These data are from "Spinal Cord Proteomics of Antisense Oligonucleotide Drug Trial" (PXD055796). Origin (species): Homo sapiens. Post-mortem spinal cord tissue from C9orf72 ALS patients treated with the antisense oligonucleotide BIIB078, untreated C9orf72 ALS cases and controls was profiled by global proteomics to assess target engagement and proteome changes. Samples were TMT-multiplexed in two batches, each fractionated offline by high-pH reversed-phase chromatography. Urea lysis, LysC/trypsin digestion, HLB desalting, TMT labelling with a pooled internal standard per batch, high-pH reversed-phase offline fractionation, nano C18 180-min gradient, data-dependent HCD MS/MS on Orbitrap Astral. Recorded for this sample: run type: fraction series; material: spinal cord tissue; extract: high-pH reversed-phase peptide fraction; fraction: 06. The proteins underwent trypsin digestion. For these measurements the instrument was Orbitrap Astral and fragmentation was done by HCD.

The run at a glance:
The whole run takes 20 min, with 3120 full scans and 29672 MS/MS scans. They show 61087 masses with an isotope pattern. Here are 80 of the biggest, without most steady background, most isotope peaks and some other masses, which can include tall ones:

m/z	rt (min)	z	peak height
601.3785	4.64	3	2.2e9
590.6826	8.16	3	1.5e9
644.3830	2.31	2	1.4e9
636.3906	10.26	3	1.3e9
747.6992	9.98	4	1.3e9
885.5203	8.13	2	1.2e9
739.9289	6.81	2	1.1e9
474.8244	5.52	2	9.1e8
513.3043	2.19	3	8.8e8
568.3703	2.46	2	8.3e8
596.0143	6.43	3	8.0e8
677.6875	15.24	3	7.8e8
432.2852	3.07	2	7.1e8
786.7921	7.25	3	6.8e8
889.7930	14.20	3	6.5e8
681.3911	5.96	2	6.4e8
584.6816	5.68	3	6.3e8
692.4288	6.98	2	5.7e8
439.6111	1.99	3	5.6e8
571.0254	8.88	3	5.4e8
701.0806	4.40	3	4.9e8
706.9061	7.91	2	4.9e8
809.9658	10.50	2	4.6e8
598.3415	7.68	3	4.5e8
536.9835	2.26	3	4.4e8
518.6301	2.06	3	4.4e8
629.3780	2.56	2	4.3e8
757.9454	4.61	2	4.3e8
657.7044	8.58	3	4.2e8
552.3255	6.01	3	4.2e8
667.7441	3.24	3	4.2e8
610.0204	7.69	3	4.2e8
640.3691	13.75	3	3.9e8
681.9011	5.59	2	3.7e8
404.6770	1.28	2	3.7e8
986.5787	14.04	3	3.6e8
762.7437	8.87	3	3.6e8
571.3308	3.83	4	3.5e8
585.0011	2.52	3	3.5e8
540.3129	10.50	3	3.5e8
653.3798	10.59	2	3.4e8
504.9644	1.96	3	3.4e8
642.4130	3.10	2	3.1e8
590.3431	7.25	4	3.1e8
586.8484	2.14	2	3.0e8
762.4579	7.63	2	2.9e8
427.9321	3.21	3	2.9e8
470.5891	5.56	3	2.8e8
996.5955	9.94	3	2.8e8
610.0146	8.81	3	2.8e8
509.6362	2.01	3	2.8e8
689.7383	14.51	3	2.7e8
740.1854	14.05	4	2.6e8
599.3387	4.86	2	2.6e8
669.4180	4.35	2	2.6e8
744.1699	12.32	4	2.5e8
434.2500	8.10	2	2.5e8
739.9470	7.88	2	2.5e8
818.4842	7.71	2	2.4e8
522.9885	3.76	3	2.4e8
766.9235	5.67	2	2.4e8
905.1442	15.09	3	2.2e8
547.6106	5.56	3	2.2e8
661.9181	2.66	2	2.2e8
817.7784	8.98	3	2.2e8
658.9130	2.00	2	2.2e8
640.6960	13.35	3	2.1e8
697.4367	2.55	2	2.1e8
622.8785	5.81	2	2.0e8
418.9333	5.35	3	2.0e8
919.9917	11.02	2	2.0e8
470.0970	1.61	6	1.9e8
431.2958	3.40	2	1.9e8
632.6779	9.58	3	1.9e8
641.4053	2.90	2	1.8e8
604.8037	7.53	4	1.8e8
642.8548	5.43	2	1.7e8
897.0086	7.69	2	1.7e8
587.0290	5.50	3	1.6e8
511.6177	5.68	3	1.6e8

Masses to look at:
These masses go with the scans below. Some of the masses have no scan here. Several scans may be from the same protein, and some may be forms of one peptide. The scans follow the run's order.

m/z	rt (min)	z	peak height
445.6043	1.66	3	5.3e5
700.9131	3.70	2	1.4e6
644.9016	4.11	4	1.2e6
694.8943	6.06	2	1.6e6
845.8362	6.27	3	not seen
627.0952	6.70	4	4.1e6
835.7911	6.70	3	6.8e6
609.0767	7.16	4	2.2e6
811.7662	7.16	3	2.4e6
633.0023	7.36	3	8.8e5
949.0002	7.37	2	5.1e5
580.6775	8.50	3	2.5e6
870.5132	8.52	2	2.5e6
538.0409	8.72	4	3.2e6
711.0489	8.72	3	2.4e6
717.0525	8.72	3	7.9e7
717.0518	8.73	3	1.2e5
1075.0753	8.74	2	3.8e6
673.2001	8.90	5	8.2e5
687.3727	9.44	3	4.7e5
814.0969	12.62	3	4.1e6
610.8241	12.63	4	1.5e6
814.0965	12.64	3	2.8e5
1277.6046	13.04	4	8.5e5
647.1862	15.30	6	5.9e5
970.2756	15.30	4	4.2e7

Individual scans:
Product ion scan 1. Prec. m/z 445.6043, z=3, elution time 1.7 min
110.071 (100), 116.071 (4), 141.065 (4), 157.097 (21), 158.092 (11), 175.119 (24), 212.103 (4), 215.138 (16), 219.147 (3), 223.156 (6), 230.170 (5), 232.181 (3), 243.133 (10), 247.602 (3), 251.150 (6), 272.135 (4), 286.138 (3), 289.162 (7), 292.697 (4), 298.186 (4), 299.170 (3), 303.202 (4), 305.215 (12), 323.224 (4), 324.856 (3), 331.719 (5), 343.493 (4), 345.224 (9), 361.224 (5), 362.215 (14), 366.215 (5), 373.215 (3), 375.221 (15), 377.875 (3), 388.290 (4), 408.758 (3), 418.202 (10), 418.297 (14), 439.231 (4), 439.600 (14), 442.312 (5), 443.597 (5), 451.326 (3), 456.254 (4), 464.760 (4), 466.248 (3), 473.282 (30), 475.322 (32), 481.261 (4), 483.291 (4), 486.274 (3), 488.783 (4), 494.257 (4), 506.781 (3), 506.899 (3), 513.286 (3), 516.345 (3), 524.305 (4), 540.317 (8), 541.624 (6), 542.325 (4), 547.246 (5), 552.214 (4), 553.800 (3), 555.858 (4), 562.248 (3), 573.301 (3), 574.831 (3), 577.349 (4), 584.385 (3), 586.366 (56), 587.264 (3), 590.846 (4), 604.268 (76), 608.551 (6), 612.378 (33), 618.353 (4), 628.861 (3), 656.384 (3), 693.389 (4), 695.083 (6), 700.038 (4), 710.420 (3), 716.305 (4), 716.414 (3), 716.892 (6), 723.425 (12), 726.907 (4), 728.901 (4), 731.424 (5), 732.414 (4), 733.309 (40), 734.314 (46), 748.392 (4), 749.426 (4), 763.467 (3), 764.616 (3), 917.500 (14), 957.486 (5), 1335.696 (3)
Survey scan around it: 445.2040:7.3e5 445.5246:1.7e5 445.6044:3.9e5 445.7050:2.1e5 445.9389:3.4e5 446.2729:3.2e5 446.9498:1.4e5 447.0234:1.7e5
Putative peptide: [+304.2071]-LGHHLQGLR
Probability: 99%
Alternatives: -
Protein: Vacuolar protein sorting-associated protein 51 homolog (VPS51, Q9UID3)
Fragment ions: 110.071 imm(H), 586.366 y5, 612.378 b3, 475.322 b2, 473.282 y4, 175.119 y1, 375.221 b4^2, 439.600 p-H2O^3, 917.500 y8, 418.297 b1, 362.215 y6^2, 723.425 y6, 305.215 intact tag, 158.092 y1-NH3, 345.224 y3, 251.150 HL internal, 223.156 HL-CO internal, 366.215 b4-H2O^2, 731.424 b4-H2O, 456.254 y4-NH3, 524.305 b7^2, 584.385 a3, 299.170 LQG internal

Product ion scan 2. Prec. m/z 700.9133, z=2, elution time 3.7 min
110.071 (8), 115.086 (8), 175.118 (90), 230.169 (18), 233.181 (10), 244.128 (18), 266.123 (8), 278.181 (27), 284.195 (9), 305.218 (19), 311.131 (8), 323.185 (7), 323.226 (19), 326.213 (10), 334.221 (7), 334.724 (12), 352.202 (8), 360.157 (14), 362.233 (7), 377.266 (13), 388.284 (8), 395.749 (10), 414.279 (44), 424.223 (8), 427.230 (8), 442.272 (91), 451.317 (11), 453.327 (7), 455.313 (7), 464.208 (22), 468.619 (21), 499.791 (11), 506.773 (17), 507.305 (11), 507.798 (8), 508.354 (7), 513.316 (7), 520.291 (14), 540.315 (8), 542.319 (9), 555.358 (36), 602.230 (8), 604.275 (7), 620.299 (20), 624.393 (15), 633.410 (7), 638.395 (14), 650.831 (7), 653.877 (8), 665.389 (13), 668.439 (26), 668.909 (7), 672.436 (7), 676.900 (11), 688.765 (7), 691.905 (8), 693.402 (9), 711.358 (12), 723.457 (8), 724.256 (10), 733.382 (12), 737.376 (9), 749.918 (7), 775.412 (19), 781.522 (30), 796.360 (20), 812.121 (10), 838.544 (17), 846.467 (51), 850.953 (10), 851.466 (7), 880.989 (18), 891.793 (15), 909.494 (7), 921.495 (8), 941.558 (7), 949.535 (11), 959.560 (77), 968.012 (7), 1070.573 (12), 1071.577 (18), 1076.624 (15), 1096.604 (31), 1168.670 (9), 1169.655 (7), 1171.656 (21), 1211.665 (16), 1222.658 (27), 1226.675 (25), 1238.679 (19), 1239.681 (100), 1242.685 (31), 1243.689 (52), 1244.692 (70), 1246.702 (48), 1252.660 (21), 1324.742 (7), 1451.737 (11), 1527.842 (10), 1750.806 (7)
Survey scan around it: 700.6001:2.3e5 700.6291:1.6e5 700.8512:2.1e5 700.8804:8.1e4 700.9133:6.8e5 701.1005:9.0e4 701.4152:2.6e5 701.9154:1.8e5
Putative peptide: [+304.2071]-HLLIGVSSDR
Probability: 99%
Alternatives: -
Protein: ATP synthase F(1) complex subunit gamma, mitochondrial (ATP5F1C, P36542)
Fragment ions: 442.272 b1, 175.118 y1, 846.467 y8, 414.279 a1, 555.358 b2, 781.522 b4, 668.439 b3, 464.208 y4, 620.299 y6, 244.128 GVS internal, 838.544 b5, 733.382 y7, 284.195 LIG internal, 110.071 imm(H), 691.905 p-H2O^2

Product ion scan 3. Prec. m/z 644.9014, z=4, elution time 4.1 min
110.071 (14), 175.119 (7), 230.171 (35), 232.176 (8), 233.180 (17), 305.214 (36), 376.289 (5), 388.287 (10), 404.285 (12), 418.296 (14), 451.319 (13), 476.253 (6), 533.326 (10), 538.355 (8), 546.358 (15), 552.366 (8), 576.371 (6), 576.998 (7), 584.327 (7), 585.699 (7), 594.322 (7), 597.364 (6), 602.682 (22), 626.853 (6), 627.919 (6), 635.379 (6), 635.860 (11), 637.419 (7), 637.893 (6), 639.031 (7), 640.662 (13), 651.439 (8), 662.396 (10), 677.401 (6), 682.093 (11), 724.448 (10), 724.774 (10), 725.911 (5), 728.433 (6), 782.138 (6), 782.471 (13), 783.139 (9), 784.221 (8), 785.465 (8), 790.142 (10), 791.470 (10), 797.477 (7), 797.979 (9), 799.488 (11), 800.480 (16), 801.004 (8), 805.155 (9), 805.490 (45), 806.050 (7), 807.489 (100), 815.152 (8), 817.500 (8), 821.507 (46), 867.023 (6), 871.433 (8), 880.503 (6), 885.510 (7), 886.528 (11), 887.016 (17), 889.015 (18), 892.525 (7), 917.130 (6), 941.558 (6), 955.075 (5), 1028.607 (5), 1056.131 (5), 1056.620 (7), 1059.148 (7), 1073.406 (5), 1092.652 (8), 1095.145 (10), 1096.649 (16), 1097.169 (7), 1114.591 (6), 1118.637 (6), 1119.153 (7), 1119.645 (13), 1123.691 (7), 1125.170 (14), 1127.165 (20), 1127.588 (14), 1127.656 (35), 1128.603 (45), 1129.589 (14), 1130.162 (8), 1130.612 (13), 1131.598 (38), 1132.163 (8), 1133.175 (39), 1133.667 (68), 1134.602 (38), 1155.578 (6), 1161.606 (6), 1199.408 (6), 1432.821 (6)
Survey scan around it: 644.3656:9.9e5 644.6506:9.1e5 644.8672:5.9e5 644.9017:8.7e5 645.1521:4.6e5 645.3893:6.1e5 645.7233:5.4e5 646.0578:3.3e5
Putative peptide: [+304.2071]-VEVK[+304.2071]EEK[+304.2071]PSVSK[+304.2071] isolated at M+1
Probability: 90%
Alternatives: -
Protein: Band 4.1-like protein 2 (EPB41L2, O43491)
Fragment ions: 821.507 y5, 305.214 intact tag, 451.319 y1, 404.285 b1, 724.774 y11^3, 724.448 y4, 533.326 b2, 538.355 y2, 585.699 b7^3, 637.419 y3, 597.364 b5^2, 376.289 a1

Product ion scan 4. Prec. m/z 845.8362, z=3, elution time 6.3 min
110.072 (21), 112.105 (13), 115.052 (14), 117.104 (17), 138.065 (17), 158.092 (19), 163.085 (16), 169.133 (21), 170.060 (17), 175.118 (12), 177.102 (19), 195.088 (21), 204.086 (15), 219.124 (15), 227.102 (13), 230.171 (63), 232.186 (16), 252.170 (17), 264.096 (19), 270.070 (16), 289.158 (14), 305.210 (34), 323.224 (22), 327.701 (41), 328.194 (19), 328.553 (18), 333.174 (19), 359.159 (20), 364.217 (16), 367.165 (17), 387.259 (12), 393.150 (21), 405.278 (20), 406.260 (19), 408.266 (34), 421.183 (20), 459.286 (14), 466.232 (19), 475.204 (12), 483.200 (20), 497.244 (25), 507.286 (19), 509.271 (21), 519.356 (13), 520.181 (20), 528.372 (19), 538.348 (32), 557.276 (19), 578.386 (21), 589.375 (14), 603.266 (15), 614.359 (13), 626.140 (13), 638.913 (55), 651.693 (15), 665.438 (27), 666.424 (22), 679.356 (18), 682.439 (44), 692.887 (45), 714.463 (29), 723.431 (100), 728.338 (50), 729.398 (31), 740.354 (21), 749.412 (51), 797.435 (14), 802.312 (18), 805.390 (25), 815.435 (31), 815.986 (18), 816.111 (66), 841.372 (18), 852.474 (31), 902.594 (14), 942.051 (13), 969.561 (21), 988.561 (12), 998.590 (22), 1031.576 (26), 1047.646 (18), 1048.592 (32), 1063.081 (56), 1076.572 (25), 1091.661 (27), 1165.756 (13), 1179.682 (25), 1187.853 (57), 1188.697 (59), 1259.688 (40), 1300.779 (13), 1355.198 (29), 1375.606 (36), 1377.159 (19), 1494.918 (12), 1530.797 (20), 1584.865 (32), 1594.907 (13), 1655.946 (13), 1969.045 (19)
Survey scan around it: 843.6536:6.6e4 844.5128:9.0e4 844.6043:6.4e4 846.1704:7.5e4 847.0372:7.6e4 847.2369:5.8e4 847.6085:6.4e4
Putative peptide: [+304.2071]-TLPEVK[+304.2071]PNPVEGGASK[+304.2071]
Probability: 98%
Alternatives: -
Protein: Glutamate--cysteine ligase catalytic subunit (GCLC, P48506)
Fragment ions: 723.431 y5, 638.913 b6^2, 1259.688 y10, 1048.592 y8, 538.348 y2, 852.474 y6, 1031.576 y8-NH3, 406.260 b1, 519.356 b2

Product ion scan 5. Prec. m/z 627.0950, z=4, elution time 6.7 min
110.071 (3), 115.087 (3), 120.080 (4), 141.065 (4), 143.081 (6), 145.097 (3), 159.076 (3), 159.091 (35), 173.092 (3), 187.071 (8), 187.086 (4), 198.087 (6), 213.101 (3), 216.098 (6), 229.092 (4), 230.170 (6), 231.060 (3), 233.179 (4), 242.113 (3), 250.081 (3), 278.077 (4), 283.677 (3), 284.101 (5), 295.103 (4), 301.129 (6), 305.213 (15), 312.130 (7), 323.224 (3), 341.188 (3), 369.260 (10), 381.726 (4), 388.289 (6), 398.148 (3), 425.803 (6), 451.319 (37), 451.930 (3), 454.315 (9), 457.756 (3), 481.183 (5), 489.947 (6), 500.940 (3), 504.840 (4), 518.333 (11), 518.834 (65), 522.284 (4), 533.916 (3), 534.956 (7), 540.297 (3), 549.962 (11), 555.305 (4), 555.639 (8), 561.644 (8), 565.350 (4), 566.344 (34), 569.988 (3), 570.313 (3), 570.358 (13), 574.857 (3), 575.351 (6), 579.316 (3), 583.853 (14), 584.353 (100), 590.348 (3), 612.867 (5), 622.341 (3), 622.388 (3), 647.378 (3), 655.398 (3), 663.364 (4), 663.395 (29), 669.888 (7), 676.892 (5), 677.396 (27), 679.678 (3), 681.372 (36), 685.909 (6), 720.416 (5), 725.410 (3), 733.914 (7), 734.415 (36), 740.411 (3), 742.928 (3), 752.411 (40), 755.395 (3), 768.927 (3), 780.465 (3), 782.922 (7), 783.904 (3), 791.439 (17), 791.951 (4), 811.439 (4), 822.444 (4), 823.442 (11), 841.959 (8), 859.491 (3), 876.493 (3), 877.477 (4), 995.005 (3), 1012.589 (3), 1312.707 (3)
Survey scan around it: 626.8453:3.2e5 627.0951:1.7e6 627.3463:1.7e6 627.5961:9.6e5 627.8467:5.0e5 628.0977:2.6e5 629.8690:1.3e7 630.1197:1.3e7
Putative peptide: [+304.2071]-K[+304.2071]LGEMWNNTAADDK[+304.2071]
Probability: 99%
Alternatives: -
Protein: High mobility group protein B1 (HMGB1, P09429) (or a close relative)
Fragment ions: 584.353 b5^2, 518.834 b4^2, 752.411 y4, 451.319 y1, 681.372 y3, 734.415 b7^2, 159.091 imm(W), 566.344 y2, 677.396 b6^2, 791.439 b8^2, 305.213 intact tag, 823.442 y5, 369.260 b1^2, 454.315 b3^2, 187.071 GE internal, 841.959 b9^2, 782.922 b8-NH3^2, 198.087 NT-H2O internal, 143.081 AA internal, 301.129 WN internal, 216.098 NT internal, 575.351 b5-H2O^2, 425.803 b2^2, 663.364 y3-H2O, 877.477 b10^2, 229.092 NN internal, 725.410 b7-H2O^2, 115.087 AA-CO internal, 231.060 DD internal, 283.677 y2^2, 145.097 TA-CO internal, 159.076 GE-CO internal, 173.092 TA internal, 341.188 y3^2

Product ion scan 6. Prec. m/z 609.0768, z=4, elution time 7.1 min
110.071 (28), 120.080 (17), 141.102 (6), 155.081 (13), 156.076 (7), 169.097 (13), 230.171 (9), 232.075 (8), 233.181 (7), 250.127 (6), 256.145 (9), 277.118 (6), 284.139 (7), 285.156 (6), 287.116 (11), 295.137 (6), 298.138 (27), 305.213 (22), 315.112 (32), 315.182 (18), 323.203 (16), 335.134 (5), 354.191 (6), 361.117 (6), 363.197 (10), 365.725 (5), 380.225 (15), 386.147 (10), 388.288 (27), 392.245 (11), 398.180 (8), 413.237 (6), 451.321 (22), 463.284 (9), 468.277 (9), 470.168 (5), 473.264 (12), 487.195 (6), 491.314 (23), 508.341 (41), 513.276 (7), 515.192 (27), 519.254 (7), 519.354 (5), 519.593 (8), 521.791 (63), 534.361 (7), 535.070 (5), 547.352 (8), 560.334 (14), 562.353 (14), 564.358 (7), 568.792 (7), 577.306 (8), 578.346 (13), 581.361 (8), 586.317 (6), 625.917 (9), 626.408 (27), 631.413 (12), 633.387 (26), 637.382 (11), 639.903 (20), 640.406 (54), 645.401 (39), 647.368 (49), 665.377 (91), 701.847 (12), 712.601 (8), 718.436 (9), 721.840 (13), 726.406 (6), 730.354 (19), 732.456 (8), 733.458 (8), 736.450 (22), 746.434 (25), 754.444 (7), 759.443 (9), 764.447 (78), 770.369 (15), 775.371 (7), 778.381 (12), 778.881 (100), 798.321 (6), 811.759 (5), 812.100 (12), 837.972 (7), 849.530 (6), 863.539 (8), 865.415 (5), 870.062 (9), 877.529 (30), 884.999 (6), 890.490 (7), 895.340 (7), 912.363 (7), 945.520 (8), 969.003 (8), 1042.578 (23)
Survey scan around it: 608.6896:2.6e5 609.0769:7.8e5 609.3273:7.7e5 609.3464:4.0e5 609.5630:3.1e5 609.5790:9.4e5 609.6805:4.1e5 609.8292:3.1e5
Putative peptide: [+304.2071]-SVSSVLPGC[+57.0215]AEPWNHGK[+304.2071]
Probability: 99%
Alternatives: -
Protein: Immunoglobulin heavy constant alpha 1 (IGHA1, P01876)
Fragment ions: 778.881 y11^2, 665.377 b4, 764.447 b5, 521.791 y6^2, 647.368 b4-H2O, 508.341 y2, 645.401 y3, 315.112 PGC[+57.0215] internal, 877.529 b6, 110.071 imm(H), 298.138 AEP internal, 515.192 PGC[+57.0215]AE internal, 746.434 b5-H2O, 1042.578 y6, 491.314 b2, 451.321 y1, 736.450 a5, 305.213 intact tag, 730.354 y10^2, 323.203 y3^2, 770.369 y11-NH3^2, 380.225 y4^2, 560.334 b3-H2O, 155.081 PG internal, 578.346 b3, 721.840 y10-NH3^2, 473.264 y5^2, 701.847 y9^2, 392.245 b1, 637.382 a4, 386.147 PGC[+57.0215]A internal, 759.443 y4, 256.145 PW-CO internal, 519.593 y11^3, 232.075 C[+57.0215]A internal, 577.306 y7-H2O^2, 945.520 y5, 398.180 PWN internal, 513.276 y6-NH3^2, 284.139 PW internal, 361.117 C[+57.0215]AE internal, 849.530 a6, 586.317 y7^2

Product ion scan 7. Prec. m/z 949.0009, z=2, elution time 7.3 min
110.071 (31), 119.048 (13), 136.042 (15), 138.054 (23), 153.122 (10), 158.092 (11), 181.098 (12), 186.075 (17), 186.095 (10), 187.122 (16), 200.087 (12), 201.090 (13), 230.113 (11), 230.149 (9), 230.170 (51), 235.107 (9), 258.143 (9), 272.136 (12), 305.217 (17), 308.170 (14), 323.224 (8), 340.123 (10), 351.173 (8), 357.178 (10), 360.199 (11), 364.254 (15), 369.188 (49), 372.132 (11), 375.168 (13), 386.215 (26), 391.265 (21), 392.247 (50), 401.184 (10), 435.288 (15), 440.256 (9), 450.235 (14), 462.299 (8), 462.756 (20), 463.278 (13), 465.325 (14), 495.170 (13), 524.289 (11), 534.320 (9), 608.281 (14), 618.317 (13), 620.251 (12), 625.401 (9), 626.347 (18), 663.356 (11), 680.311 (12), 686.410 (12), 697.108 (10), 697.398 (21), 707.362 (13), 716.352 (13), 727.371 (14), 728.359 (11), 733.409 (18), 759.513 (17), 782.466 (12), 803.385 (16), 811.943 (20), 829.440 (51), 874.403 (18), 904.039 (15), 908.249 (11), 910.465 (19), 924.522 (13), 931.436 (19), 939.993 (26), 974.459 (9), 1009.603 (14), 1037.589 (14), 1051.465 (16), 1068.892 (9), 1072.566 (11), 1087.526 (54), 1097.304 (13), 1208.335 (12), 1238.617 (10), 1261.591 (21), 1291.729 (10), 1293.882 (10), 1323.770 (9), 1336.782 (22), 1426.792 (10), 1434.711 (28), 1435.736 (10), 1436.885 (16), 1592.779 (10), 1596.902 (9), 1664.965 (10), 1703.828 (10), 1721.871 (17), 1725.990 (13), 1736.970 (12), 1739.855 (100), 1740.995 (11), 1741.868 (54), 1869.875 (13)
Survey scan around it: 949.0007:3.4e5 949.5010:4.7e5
Putative peptide: [+304.2071]-SAYALGGLGSGIC[+57.0215]PNR
Probability: 99%
Alternatives: -
Protein: Carbamoyl-phosphate synthase [ammonia], mitochondrial (CPS1, P31327)
Fragment ions: 1087.526 y11, 392.247 b1, 369.188 y3-NH3, 1434.711 y14, 386.215 y3, 939.993 p-H2O^2, 697.398 b4, 626.347 b3, 305.217 intact tag, 803.385 y7, 435.288 a2, 364.254 a1, 1009.603 a8, 1037.589 b8, 716.352 y6, 924.522 b7, 463.278 b2, 272.136 y2-NH3, 372.132 C[+57.0215]PN internal, 158.092 y1-NH3, 258.143 LGS internal

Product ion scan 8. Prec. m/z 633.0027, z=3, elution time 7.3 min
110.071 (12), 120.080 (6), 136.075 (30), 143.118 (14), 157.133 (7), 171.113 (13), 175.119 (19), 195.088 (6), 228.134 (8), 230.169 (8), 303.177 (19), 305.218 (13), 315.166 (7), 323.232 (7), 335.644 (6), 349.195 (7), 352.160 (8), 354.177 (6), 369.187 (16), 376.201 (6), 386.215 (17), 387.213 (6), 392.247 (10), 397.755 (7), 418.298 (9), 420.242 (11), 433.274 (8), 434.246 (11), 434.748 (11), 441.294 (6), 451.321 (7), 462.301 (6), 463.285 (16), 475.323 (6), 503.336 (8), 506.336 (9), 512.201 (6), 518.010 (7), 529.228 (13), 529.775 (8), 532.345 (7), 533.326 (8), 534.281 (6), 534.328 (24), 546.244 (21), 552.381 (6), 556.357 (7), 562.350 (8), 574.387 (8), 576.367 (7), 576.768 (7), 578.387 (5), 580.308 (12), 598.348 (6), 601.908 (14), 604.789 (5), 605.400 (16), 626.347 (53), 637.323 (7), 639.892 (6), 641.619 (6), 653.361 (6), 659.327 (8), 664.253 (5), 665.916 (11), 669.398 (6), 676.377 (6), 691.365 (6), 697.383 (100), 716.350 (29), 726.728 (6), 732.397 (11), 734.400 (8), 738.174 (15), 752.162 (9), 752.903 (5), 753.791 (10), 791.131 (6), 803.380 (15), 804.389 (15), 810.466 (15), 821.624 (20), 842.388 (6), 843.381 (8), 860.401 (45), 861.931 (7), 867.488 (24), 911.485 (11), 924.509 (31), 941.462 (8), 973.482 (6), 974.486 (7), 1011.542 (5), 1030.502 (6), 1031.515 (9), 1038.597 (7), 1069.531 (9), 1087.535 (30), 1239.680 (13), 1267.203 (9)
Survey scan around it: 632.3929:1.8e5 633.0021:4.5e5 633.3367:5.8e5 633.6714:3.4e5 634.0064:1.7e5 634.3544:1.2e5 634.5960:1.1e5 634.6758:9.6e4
The same neutral mass as scan 7, at another charge and at about the same time. Recurring here: scan 7's b2, b3, b4, b7, y3, y6, y7 and y11.
Putative peptide: [+304.2071]-SAYALGGLGSGIC[+57.0215]PNR
Probability: 99%
Alternatives: -
Protein: Carbamoyl-phosphate synthase [ammonia], mitochondrial (CPS1, P31327)
Fragment ions: 697.383 b4, 626.347 b3, 860.401 y8, 924.509 b7, 1087.535 y11, 136.075 imm(Y), 716.350 y6, 867.488 b6, 546.244 y4, 175.119 y1, 386.215 y3, 463.285 b2, 369.187 y3-NH3, 810.466 b5, 803.380 y7, 143.118 LG-CO internal, 171.113 LG internal, 392.247 b1, 1069.531 y11-H2O, 659.327 y5, 843.381 y8-NH3, 228.134 LGG internal, 974.486 y9 13C, 315.166 GLGS internal, 973.482 y9, 1030.502 y10, 598.348 a3, 842.388 y8-H2O

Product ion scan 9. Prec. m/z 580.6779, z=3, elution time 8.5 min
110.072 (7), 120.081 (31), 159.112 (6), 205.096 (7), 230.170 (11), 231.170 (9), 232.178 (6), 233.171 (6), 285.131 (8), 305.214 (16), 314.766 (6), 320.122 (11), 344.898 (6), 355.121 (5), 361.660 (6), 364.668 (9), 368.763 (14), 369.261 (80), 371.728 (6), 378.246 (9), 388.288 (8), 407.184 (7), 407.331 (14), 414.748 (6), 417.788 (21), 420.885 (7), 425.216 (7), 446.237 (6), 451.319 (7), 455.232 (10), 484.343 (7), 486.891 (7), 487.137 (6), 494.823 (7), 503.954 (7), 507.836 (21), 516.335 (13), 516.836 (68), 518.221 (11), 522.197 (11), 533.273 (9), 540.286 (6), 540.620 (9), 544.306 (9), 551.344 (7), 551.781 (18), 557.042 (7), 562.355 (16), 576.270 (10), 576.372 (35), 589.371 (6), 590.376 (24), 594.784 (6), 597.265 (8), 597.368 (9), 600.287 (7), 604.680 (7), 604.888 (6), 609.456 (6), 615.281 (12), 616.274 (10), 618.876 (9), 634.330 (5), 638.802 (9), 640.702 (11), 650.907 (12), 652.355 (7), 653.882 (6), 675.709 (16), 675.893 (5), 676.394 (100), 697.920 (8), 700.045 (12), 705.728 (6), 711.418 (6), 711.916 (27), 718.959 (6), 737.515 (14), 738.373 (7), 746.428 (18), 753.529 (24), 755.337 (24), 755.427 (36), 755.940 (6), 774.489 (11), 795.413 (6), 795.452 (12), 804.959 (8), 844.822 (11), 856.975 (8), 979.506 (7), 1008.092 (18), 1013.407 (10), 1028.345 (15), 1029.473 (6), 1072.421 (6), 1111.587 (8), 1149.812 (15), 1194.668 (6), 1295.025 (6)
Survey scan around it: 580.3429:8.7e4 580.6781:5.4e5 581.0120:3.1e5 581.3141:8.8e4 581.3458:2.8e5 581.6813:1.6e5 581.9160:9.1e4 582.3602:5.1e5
Putative peptide: [+304.2071]-K[+304.2071]PPTFGDASVI
Probability: 99%
Alternatives: -
Protein: ATP synthase F(1) complex subunit gamma, mitochondrial (ATP5F1C, P36542)
Fragment ions: 676.394 b7^2, 369.261 b1^2, 516.836 b4^2, 755.427 b9^2, 120.081 imm(F), 711.916 b8^2, 590.376 b5^2, 507.836 b4-H2O^2, 417.788 b2^2, 746.428 b9-H2O^2, 305.214 intact tag, 737.515 b1, 320.122 FGD internal, 518.221 PTFGD internal, 618.876 b6^2, 231.170 y2, 804.959 b10^2

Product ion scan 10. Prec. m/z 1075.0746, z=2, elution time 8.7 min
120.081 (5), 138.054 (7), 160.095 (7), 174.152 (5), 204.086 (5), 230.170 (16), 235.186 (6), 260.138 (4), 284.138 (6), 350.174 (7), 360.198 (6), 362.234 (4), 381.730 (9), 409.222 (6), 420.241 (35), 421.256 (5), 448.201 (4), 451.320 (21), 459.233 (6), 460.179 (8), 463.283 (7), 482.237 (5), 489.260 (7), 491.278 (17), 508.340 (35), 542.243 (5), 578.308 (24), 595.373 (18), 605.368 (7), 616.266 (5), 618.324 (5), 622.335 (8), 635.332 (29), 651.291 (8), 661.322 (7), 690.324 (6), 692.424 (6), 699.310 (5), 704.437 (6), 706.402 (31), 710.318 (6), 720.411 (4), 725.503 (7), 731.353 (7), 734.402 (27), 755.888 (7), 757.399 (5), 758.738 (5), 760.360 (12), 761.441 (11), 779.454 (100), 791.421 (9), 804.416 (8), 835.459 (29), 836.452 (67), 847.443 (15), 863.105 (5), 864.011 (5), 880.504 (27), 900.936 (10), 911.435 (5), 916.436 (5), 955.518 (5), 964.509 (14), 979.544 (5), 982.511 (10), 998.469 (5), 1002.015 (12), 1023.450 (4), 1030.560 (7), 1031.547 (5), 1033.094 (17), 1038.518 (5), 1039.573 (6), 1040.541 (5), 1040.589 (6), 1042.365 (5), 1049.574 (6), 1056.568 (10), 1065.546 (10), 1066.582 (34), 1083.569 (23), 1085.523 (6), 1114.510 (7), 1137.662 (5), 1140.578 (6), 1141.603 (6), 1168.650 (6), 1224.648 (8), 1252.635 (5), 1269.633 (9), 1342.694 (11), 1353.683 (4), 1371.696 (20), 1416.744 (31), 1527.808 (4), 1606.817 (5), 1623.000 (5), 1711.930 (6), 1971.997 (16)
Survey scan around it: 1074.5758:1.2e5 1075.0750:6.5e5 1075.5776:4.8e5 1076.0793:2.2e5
Putative peptide: [+304.2071]-DASGVTFTWTPSSGK[+304.2071]
Probability: 99%
Alternatives: -
Protein: Immunoglobulin heavy constant alpha 1 (IGHA1, P01876)
Fragment ions: 779.454 y5, 508.340 y2, 420.241 b1, 1066.582 y7, 706.402 a5, 635.332 b4, 835.459 b6, 734.402 b5, 880.504 y6, 578.308 b3, 1083.569 b8, 451.320 y1, 595.373 y3, 491.278 b2, 964.509 b7-H2O, 761.441 y5-H2O, 982.511 b7, 1065.546 b8-H2O, 1269.633 b9, 463.283 a2, 1049.574 y7-NH3, 120.081 imm(F)

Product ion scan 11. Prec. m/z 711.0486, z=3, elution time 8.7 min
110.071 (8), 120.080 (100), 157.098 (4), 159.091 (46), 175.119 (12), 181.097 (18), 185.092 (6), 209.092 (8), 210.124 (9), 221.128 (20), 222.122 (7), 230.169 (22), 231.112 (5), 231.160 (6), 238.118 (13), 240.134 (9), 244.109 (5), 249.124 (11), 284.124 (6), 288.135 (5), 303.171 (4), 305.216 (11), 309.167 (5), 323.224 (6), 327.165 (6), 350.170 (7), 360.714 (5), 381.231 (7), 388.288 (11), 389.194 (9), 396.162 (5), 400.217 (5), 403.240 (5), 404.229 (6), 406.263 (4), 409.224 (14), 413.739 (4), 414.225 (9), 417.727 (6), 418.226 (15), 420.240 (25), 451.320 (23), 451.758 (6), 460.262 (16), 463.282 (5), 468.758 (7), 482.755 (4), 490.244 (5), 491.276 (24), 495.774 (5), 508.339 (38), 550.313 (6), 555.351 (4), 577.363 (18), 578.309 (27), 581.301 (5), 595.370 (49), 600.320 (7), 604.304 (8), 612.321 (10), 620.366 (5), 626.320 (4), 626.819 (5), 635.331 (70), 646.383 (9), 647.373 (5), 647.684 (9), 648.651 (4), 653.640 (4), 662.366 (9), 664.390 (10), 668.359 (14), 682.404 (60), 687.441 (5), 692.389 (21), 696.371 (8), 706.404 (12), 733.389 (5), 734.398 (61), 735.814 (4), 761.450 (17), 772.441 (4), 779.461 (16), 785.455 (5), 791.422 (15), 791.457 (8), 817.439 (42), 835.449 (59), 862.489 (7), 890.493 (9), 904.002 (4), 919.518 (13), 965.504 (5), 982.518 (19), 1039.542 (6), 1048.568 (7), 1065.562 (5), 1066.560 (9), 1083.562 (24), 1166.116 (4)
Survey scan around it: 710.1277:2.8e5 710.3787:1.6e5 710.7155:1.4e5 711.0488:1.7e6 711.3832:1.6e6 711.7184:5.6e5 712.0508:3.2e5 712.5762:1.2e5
Putative peptide: no reliable match

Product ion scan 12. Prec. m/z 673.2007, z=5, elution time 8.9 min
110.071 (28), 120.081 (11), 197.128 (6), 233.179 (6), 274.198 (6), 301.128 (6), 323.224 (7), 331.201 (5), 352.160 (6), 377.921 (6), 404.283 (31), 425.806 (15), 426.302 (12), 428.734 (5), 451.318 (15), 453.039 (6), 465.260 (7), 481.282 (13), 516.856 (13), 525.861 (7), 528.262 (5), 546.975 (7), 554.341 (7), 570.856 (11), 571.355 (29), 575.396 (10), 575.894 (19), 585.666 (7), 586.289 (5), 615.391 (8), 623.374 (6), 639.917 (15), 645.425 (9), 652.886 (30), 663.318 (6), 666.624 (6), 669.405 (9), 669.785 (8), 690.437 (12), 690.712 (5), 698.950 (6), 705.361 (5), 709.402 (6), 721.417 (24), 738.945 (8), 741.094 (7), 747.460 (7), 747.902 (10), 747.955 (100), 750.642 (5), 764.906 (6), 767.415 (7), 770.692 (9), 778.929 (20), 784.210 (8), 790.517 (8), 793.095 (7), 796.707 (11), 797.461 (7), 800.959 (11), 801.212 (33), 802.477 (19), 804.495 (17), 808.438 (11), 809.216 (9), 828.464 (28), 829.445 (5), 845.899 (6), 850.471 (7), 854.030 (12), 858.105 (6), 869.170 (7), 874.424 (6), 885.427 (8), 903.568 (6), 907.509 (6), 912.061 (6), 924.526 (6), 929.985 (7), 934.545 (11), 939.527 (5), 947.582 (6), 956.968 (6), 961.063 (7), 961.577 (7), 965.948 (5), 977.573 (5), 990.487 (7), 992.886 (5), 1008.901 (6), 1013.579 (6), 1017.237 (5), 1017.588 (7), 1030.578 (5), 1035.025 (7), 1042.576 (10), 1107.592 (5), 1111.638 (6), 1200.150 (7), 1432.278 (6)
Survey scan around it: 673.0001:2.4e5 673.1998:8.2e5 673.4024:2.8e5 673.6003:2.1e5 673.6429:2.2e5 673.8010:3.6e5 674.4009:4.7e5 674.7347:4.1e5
Putative peptide: [+304.2071]-K[+304.2071]LISVETDIVVDHYK[+304.2071]EEK[+304.2071]
Probability: 99%
Alternatives: -
Protein: Heat shock protein 75 kDa, mitochondrial (TRAP1, Q12931)
Fragment ions: 747.955 b8^2, 652.886 y5^2, 571.355 y4^2, 110.071 imm(H), 828.464 y8^2, 721.417 y6^2, 778.929 y7^2, 804.495 b9^2, 639.917 b6^2, 425.806 b2^2, 451.318 y1, 516.856 b4-H2O^2, 481.282 y6^3, 854.030 b10^2, 690.437 b7^2, 934.545 y10^2, 1042.576 y12^2, 575.396 b5^2, 738.945 b8-H2O^2, 741.094 b14^3, 525.861 b4^2, 585.666 y9^3, 1200.150 y15^2, 709.402 y3, 352.160 VDH internal, 301.128 HY internal, 903.568 b11^2

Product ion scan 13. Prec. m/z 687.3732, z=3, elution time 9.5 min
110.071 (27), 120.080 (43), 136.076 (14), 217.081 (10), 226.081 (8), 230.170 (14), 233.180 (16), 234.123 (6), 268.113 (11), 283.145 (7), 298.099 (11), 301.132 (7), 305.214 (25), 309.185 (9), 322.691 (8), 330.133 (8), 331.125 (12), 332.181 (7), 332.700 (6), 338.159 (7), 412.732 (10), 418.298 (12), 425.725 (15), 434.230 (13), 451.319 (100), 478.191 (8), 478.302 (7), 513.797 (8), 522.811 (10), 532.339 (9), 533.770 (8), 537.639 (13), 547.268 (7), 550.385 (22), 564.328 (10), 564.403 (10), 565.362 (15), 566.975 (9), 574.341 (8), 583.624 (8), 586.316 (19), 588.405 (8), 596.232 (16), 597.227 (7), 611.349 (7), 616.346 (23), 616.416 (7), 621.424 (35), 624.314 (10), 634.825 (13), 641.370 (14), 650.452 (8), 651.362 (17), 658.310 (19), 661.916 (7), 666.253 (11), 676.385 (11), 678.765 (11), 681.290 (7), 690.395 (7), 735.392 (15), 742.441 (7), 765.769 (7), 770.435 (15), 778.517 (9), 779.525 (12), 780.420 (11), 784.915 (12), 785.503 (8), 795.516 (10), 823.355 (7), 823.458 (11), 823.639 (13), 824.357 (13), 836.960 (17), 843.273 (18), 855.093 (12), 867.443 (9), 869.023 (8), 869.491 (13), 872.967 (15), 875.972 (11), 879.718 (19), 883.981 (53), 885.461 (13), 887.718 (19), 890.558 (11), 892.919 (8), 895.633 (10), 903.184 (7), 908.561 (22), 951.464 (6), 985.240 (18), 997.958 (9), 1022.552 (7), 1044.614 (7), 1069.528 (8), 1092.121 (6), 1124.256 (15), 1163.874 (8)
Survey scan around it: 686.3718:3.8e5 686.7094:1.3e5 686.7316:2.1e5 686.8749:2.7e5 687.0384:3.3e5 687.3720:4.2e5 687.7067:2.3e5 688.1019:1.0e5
Putative peptide: [+304.2071]-TSASFSENFYGLK[+304.2071] isolated at M+1
Probability: 99%
Alternatives: -
Protein: Peroxisome assembly protein 12 (PEX12, O00623)
Fragment ions: 451.319 y1, 120.080 imm(F), 621.424 y3, 305.214 intact tag, 651.362 b4, 136.076 imm(Y), 885.461 b6, 331.125 SEN internal, 780.420 b5-H2O, 564.403 y2, 564.328 b3, 867.443 b6-H2O, 478.191 FSEN internal

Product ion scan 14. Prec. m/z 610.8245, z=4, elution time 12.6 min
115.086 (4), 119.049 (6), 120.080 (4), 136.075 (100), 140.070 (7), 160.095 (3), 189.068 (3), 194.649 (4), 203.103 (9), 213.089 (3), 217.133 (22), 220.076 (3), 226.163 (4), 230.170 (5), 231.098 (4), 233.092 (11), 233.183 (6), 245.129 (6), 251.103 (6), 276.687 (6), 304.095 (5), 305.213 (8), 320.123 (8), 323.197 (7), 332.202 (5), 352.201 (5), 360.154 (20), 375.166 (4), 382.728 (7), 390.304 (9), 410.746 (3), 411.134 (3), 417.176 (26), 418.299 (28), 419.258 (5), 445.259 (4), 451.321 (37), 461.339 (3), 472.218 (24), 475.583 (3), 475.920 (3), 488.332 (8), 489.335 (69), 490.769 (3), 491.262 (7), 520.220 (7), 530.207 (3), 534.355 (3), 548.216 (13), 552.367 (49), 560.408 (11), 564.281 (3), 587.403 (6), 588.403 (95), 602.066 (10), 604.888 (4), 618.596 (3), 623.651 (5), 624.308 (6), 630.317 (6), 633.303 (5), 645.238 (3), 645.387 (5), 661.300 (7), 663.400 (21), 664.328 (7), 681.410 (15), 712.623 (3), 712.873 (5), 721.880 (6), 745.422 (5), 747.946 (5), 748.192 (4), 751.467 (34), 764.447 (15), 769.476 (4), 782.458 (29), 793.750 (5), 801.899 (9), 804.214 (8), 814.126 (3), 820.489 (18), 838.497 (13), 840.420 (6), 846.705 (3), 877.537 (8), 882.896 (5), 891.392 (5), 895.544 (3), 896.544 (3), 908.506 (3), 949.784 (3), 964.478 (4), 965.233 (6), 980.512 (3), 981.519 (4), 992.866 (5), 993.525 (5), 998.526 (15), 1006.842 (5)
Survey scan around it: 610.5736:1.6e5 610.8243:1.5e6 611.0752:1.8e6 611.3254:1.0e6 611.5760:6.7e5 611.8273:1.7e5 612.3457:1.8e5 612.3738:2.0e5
Putative peptide: [+304.2071]-IAVYSC[+57.0215]PFDGMITETK[+304.2071]
Probability: 99%
Alternatives: -
Protein: T-complex protein 1 subunit theta (CCT8, P50990)
Fragment ions: 136.075 imm(Y), 588.403 b3, 489.335 b2, 552.367 y2, 451.321 y1, 751.467 b4, 782.458 y4, 418.299 b1, 417.176 PFDG internal, 217.133 PF-CO internal, 663.400 y3-H2O, 360.154 PFD internal, 820.489 b5-H2O, 998.526 b6, 681.410 y3, 764.447 y4-H2O, 548.216 PFDGM internal, 838.497 b5, 233.092 YS-H2O internal, 560.408 a3, 801.899 y11^2, 203.103 TE-CO internal, 390.304 a1, 305.213 intact tag, 877.537 y5-H2O, 320.123 FDG internal, 382.728 y4-H2O^2, 661.300 PFDGMI internal, 276.687 y2^2, 721.880 y10^2, 251.103 YS internal, 245.129 PF internal, 332.202 y3-H2O^2, 304.095 DGM internal, 712.873 y10-H2O^2, 231.098 TE internal, 120.080 imm(F), 226.163 y1^2, 896.544 y5 13C, 213.089 TE-H2O internal, 461.339 a2, 980.512 b6-H2O, 895.544 y5, 411.134 YSC[+57.0215] internal, 189.068 GM internal, 534.355 y2-H2O

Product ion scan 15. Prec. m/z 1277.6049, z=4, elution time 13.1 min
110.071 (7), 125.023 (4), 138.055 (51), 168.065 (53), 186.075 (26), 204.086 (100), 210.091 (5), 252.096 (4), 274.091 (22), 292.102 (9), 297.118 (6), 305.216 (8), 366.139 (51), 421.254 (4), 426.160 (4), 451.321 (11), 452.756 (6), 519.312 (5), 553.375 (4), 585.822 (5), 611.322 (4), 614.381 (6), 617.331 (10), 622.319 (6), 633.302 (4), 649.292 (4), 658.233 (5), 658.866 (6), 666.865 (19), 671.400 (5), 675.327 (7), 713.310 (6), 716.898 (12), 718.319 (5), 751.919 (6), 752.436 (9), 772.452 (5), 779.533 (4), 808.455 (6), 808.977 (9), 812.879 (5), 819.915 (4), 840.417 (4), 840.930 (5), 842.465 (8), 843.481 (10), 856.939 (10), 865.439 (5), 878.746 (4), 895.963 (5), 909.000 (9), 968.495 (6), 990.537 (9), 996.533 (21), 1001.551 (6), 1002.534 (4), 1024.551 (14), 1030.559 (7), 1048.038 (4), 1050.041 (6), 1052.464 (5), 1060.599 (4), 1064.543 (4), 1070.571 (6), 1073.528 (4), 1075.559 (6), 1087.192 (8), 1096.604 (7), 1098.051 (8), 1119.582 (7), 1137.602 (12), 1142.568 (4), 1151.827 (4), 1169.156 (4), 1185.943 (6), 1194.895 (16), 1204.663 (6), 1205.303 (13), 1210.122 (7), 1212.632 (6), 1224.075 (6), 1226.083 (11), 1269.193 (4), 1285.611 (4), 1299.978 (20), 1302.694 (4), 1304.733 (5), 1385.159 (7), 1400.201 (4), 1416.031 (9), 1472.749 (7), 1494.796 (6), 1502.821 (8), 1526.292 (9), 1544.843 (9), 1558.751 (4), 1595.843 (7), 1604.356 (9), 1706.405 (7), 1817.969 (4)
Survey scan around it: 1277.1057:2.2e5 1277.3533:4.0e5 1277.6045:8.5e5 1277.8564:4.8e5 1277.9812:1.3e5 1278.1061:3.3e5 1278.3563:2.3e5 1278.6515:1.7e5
Putative peptide: [+304.2071]-YIITWDHVVALSNESTVTGYK[+304.2071], glycosylated (about 2102 Da of glycan, composition uncertain), taking the precursor as the M+1 isotope peak
Probability: 90%
Alternatives: -
Protein: Contactin-1 (CNTN1, Q12860)
Fragment ions: 204.086 HexNAc oxonium, 168.065 HexNAc-2H2O oxonium, 138.055 HexNAc fragment oxonium, 366.139 HexHexNAc oxonium, 186.075 HexNAc-H2O oxonium, 666.865 b8^2, 1137.602 Y2^3, 451.321 y1, 617.331 b7^2, 1604.356 Y1^2, 909.000 b13^2, 1502.821 b10, 1096.604 b6, 110.071 imm(H), 614.381 y2, 751.919 b10^2, 1212.632 y19^2, 808.455 b11^2, 585.822 y8-H2O^2, 671.400 y3, 772.452 y4, 553.375 a2, 1269.193 y20^2, 1302.694 y9

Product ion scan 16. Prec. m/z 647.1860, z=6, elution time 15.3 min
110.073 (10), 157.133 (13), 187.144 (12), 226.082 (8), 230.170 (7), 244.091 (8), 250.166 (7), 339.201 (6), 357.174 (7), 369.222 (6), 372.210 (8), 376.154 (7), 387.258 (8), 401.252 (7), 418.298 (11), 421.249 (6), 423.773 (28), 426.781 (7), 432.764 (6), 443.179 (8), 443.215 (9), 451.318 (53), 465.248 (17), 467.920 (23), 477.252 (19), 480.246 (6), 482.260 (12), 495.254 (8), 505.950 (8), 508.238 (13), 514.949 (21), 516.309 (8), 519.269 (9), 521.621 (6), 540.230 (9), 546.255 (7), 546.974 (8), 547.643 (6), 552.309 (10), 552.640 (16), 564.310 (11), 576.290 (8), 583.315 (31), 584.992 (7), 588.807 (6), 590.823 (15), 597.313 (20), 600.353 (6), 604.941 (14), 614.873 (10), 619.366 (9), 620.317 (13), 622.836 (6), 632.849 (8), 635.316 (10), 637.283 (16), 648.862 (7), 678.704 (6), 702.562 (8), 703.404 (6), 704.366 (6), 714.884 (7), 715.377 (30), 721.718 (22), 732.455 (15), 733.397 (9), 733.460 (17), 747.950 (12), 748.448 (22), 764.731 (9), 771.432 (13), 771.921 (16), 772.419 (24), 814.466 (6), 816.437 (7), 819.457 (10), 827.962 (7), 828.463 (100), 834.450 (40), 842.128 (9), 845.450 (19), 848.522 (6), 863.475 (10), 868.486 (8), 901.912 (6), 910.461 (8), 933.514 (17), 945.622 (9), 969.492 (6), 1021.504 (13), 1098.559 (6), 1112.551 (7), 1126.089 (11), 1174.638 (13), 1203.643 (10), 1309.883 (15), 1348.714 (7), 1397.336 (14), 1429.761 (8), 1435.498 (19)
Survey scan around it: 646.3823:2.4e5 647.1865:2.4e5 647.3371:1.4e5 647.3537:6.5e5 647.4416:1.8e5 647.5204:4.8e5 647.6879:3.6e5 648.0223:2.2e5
Putative peptide: [+304.2071]-SGNTFRPEVHLLPPPSEELALNELVTLTC[+57.0215]LAR
Probability: 90%
Alternatives: -
Protein: Immunoglobulin heavy constant alpha 1 (IGHA1, P01876) (or a close relative)
Fragment ions: 828.463 b12^2, 834.450 y7, 715.377 b10^2, 772.419 b11^2 13C, 721.718 b17^3, 514.949 b11^3, 597.313 b8^2, 477.252 b10^3, 933.514 y8, 552.640 b12^3, 771.921 b11^2, 637.283 PPPSEE internal, 620.317 y5, 508.238 PPPSE internal, 110.073 imm(H), 819.457 b12-H2O^2, 519.269 y4, 764.731 b18^3, 733.397 y6, 443.215 EELA internal, 540.230 PPSEE internal, 1429.761 b10, 357.174 LNE internal, 584.992 b13^3, 816.437 y7-H2O, 678.704 b16^3, 588.807 b8-NH3^2

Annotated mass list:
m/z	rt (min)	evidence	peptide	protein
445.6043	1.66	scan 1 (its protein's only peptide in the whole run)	[+304.2071]-LGHHLQGLR	VPS51 (rests on one peptide)
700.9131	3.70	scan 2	[+304.2071]-HLLIGVSSDR	ATP5F1C
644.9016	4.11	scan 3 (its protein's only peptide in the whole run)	[+304.2071]-VEVK[+304.2071]EEK[+304.2071]PSVSK[+304.2071] isolated at M+1	EPB41L2 (rests on one peptide)
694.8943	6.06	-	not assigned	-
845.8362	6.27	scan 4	[+304.2071]-TLPEVK[+304.2071]PNPVEGGASK[+304.2071]	GCLC
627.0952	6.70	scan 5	[+304.2071]-K[+304.2071]LGEMWNNTAADDK[+304.2071]	HMGB1 (or a close relative)
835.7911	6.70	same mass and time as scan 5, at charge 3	[+304.2071]-K[+304.2071]LGEMWNNTAADDK[+304.2071]	HMGB1 (or a close relative)
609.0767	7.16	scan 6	[+304.2071]-SVSSVLPGC[+57.0215]AEPWNHGK[+304.2071]	IGHA1
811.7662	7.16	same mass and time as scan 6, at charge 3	[+304.2071]-SVSSVLPGC[+57.0215]AEPWNHGK[+304.2071]	IGHA1
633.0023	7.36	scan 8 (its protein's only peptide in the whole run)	[+304.2071]-SAYALGGLGSGIC[+57.0215]PNR	CPS1 (rests on one peptide)
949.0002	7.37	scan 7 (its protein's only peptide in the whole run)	[+304.2071]-SAYALGGLGSGIC[+57.0215]PNR	CPS1 (rests on one peptide)
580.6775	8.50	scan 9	[+304.2071]-K[+304.2071]PPTFGDASVI	ATP5F1C
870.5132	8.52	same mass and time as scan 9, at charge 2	[+304.2071]-K[+304.2071]PPTFGDASVI	ATP5F1C
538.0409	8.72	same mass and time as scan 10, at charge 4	[+304.2071]-DASGVTFTWTPSSGK[+304.2071]	IGHA1
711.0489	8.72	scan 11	not assigned	-
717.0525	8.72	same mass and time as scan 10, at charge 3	[+304.2071]-DASGVTFTWTPSSGK[+304.2071]	IGHA1
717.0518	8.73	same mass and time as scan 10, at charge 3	[+304.2071]-DASGVTFTWTPSSGK[+304.2071]	IGHA1
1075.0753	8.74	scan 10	[+304.2071]-DASGVTFTWTPSSGK[+304.2071]	IGHA1
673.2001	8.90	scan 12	[+304.2071]-K[+304.2071]LISVETDIVVDHYK[+304.2071]EEK[+304.2071]	TRAP1
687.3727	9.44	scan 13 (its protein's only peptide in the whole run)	[+304.2071]-TSASFSENFYGLK[+304.2071] isolated at M+1	PEX12 (rests on one peptide)
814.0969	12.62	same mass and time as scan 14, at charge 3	[+304.2071]-IAVYSC[+57.0215]PFDGMITETK[+304.2071]	CCT8
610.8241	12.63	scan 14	[+304.2071]-IAVYSC[+57.0215]PFDGMITETK[+304.2071]	CCT8
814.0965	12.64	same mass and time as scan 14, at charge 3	[+304.2071]-IAVYSC[+57.0215]PFDGMITETK[+304.2071]	CCT8
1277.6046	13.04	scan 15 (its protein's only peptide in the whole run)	[+304.2071]-YIITWDHVVALSNESTVTGYK[+304.2071] with an N-glycan of about 2102 Da, composition not settled, taking the precursor as the M+1 isotope peak	CNTN1 (rests on one peptide)
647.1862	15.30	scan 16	[+304.2071]-SGNTFRPEVHLLPPPSEELALNELVTLTC[+57.0215]LAR	IGHA1 (or a close relative)
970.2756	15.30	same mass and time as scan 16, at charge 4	[+304.2071]-SGNTFRPEVHLLPPPSEELALNELVTLTC[+57.0215]LAR	IGHA1 (or a close relative)

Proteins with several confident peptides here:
- Scans 2 and 9: 2 peptides of ATP synthase F(1) complex subunit gamma, mitochondrial (ATP5F1C, P36542). These scans cover residues 91-100 and 159-169 of its 298 residues.
- Scans 6, 10 and 16: 3 peptides of Immunoglobulin heavy constant alpha 1 (IGHA1, P01876). These scans cover residues 154-168, 184-200 and 222-253 of its 398 residues. 1 of the peptides could also come from a close relative.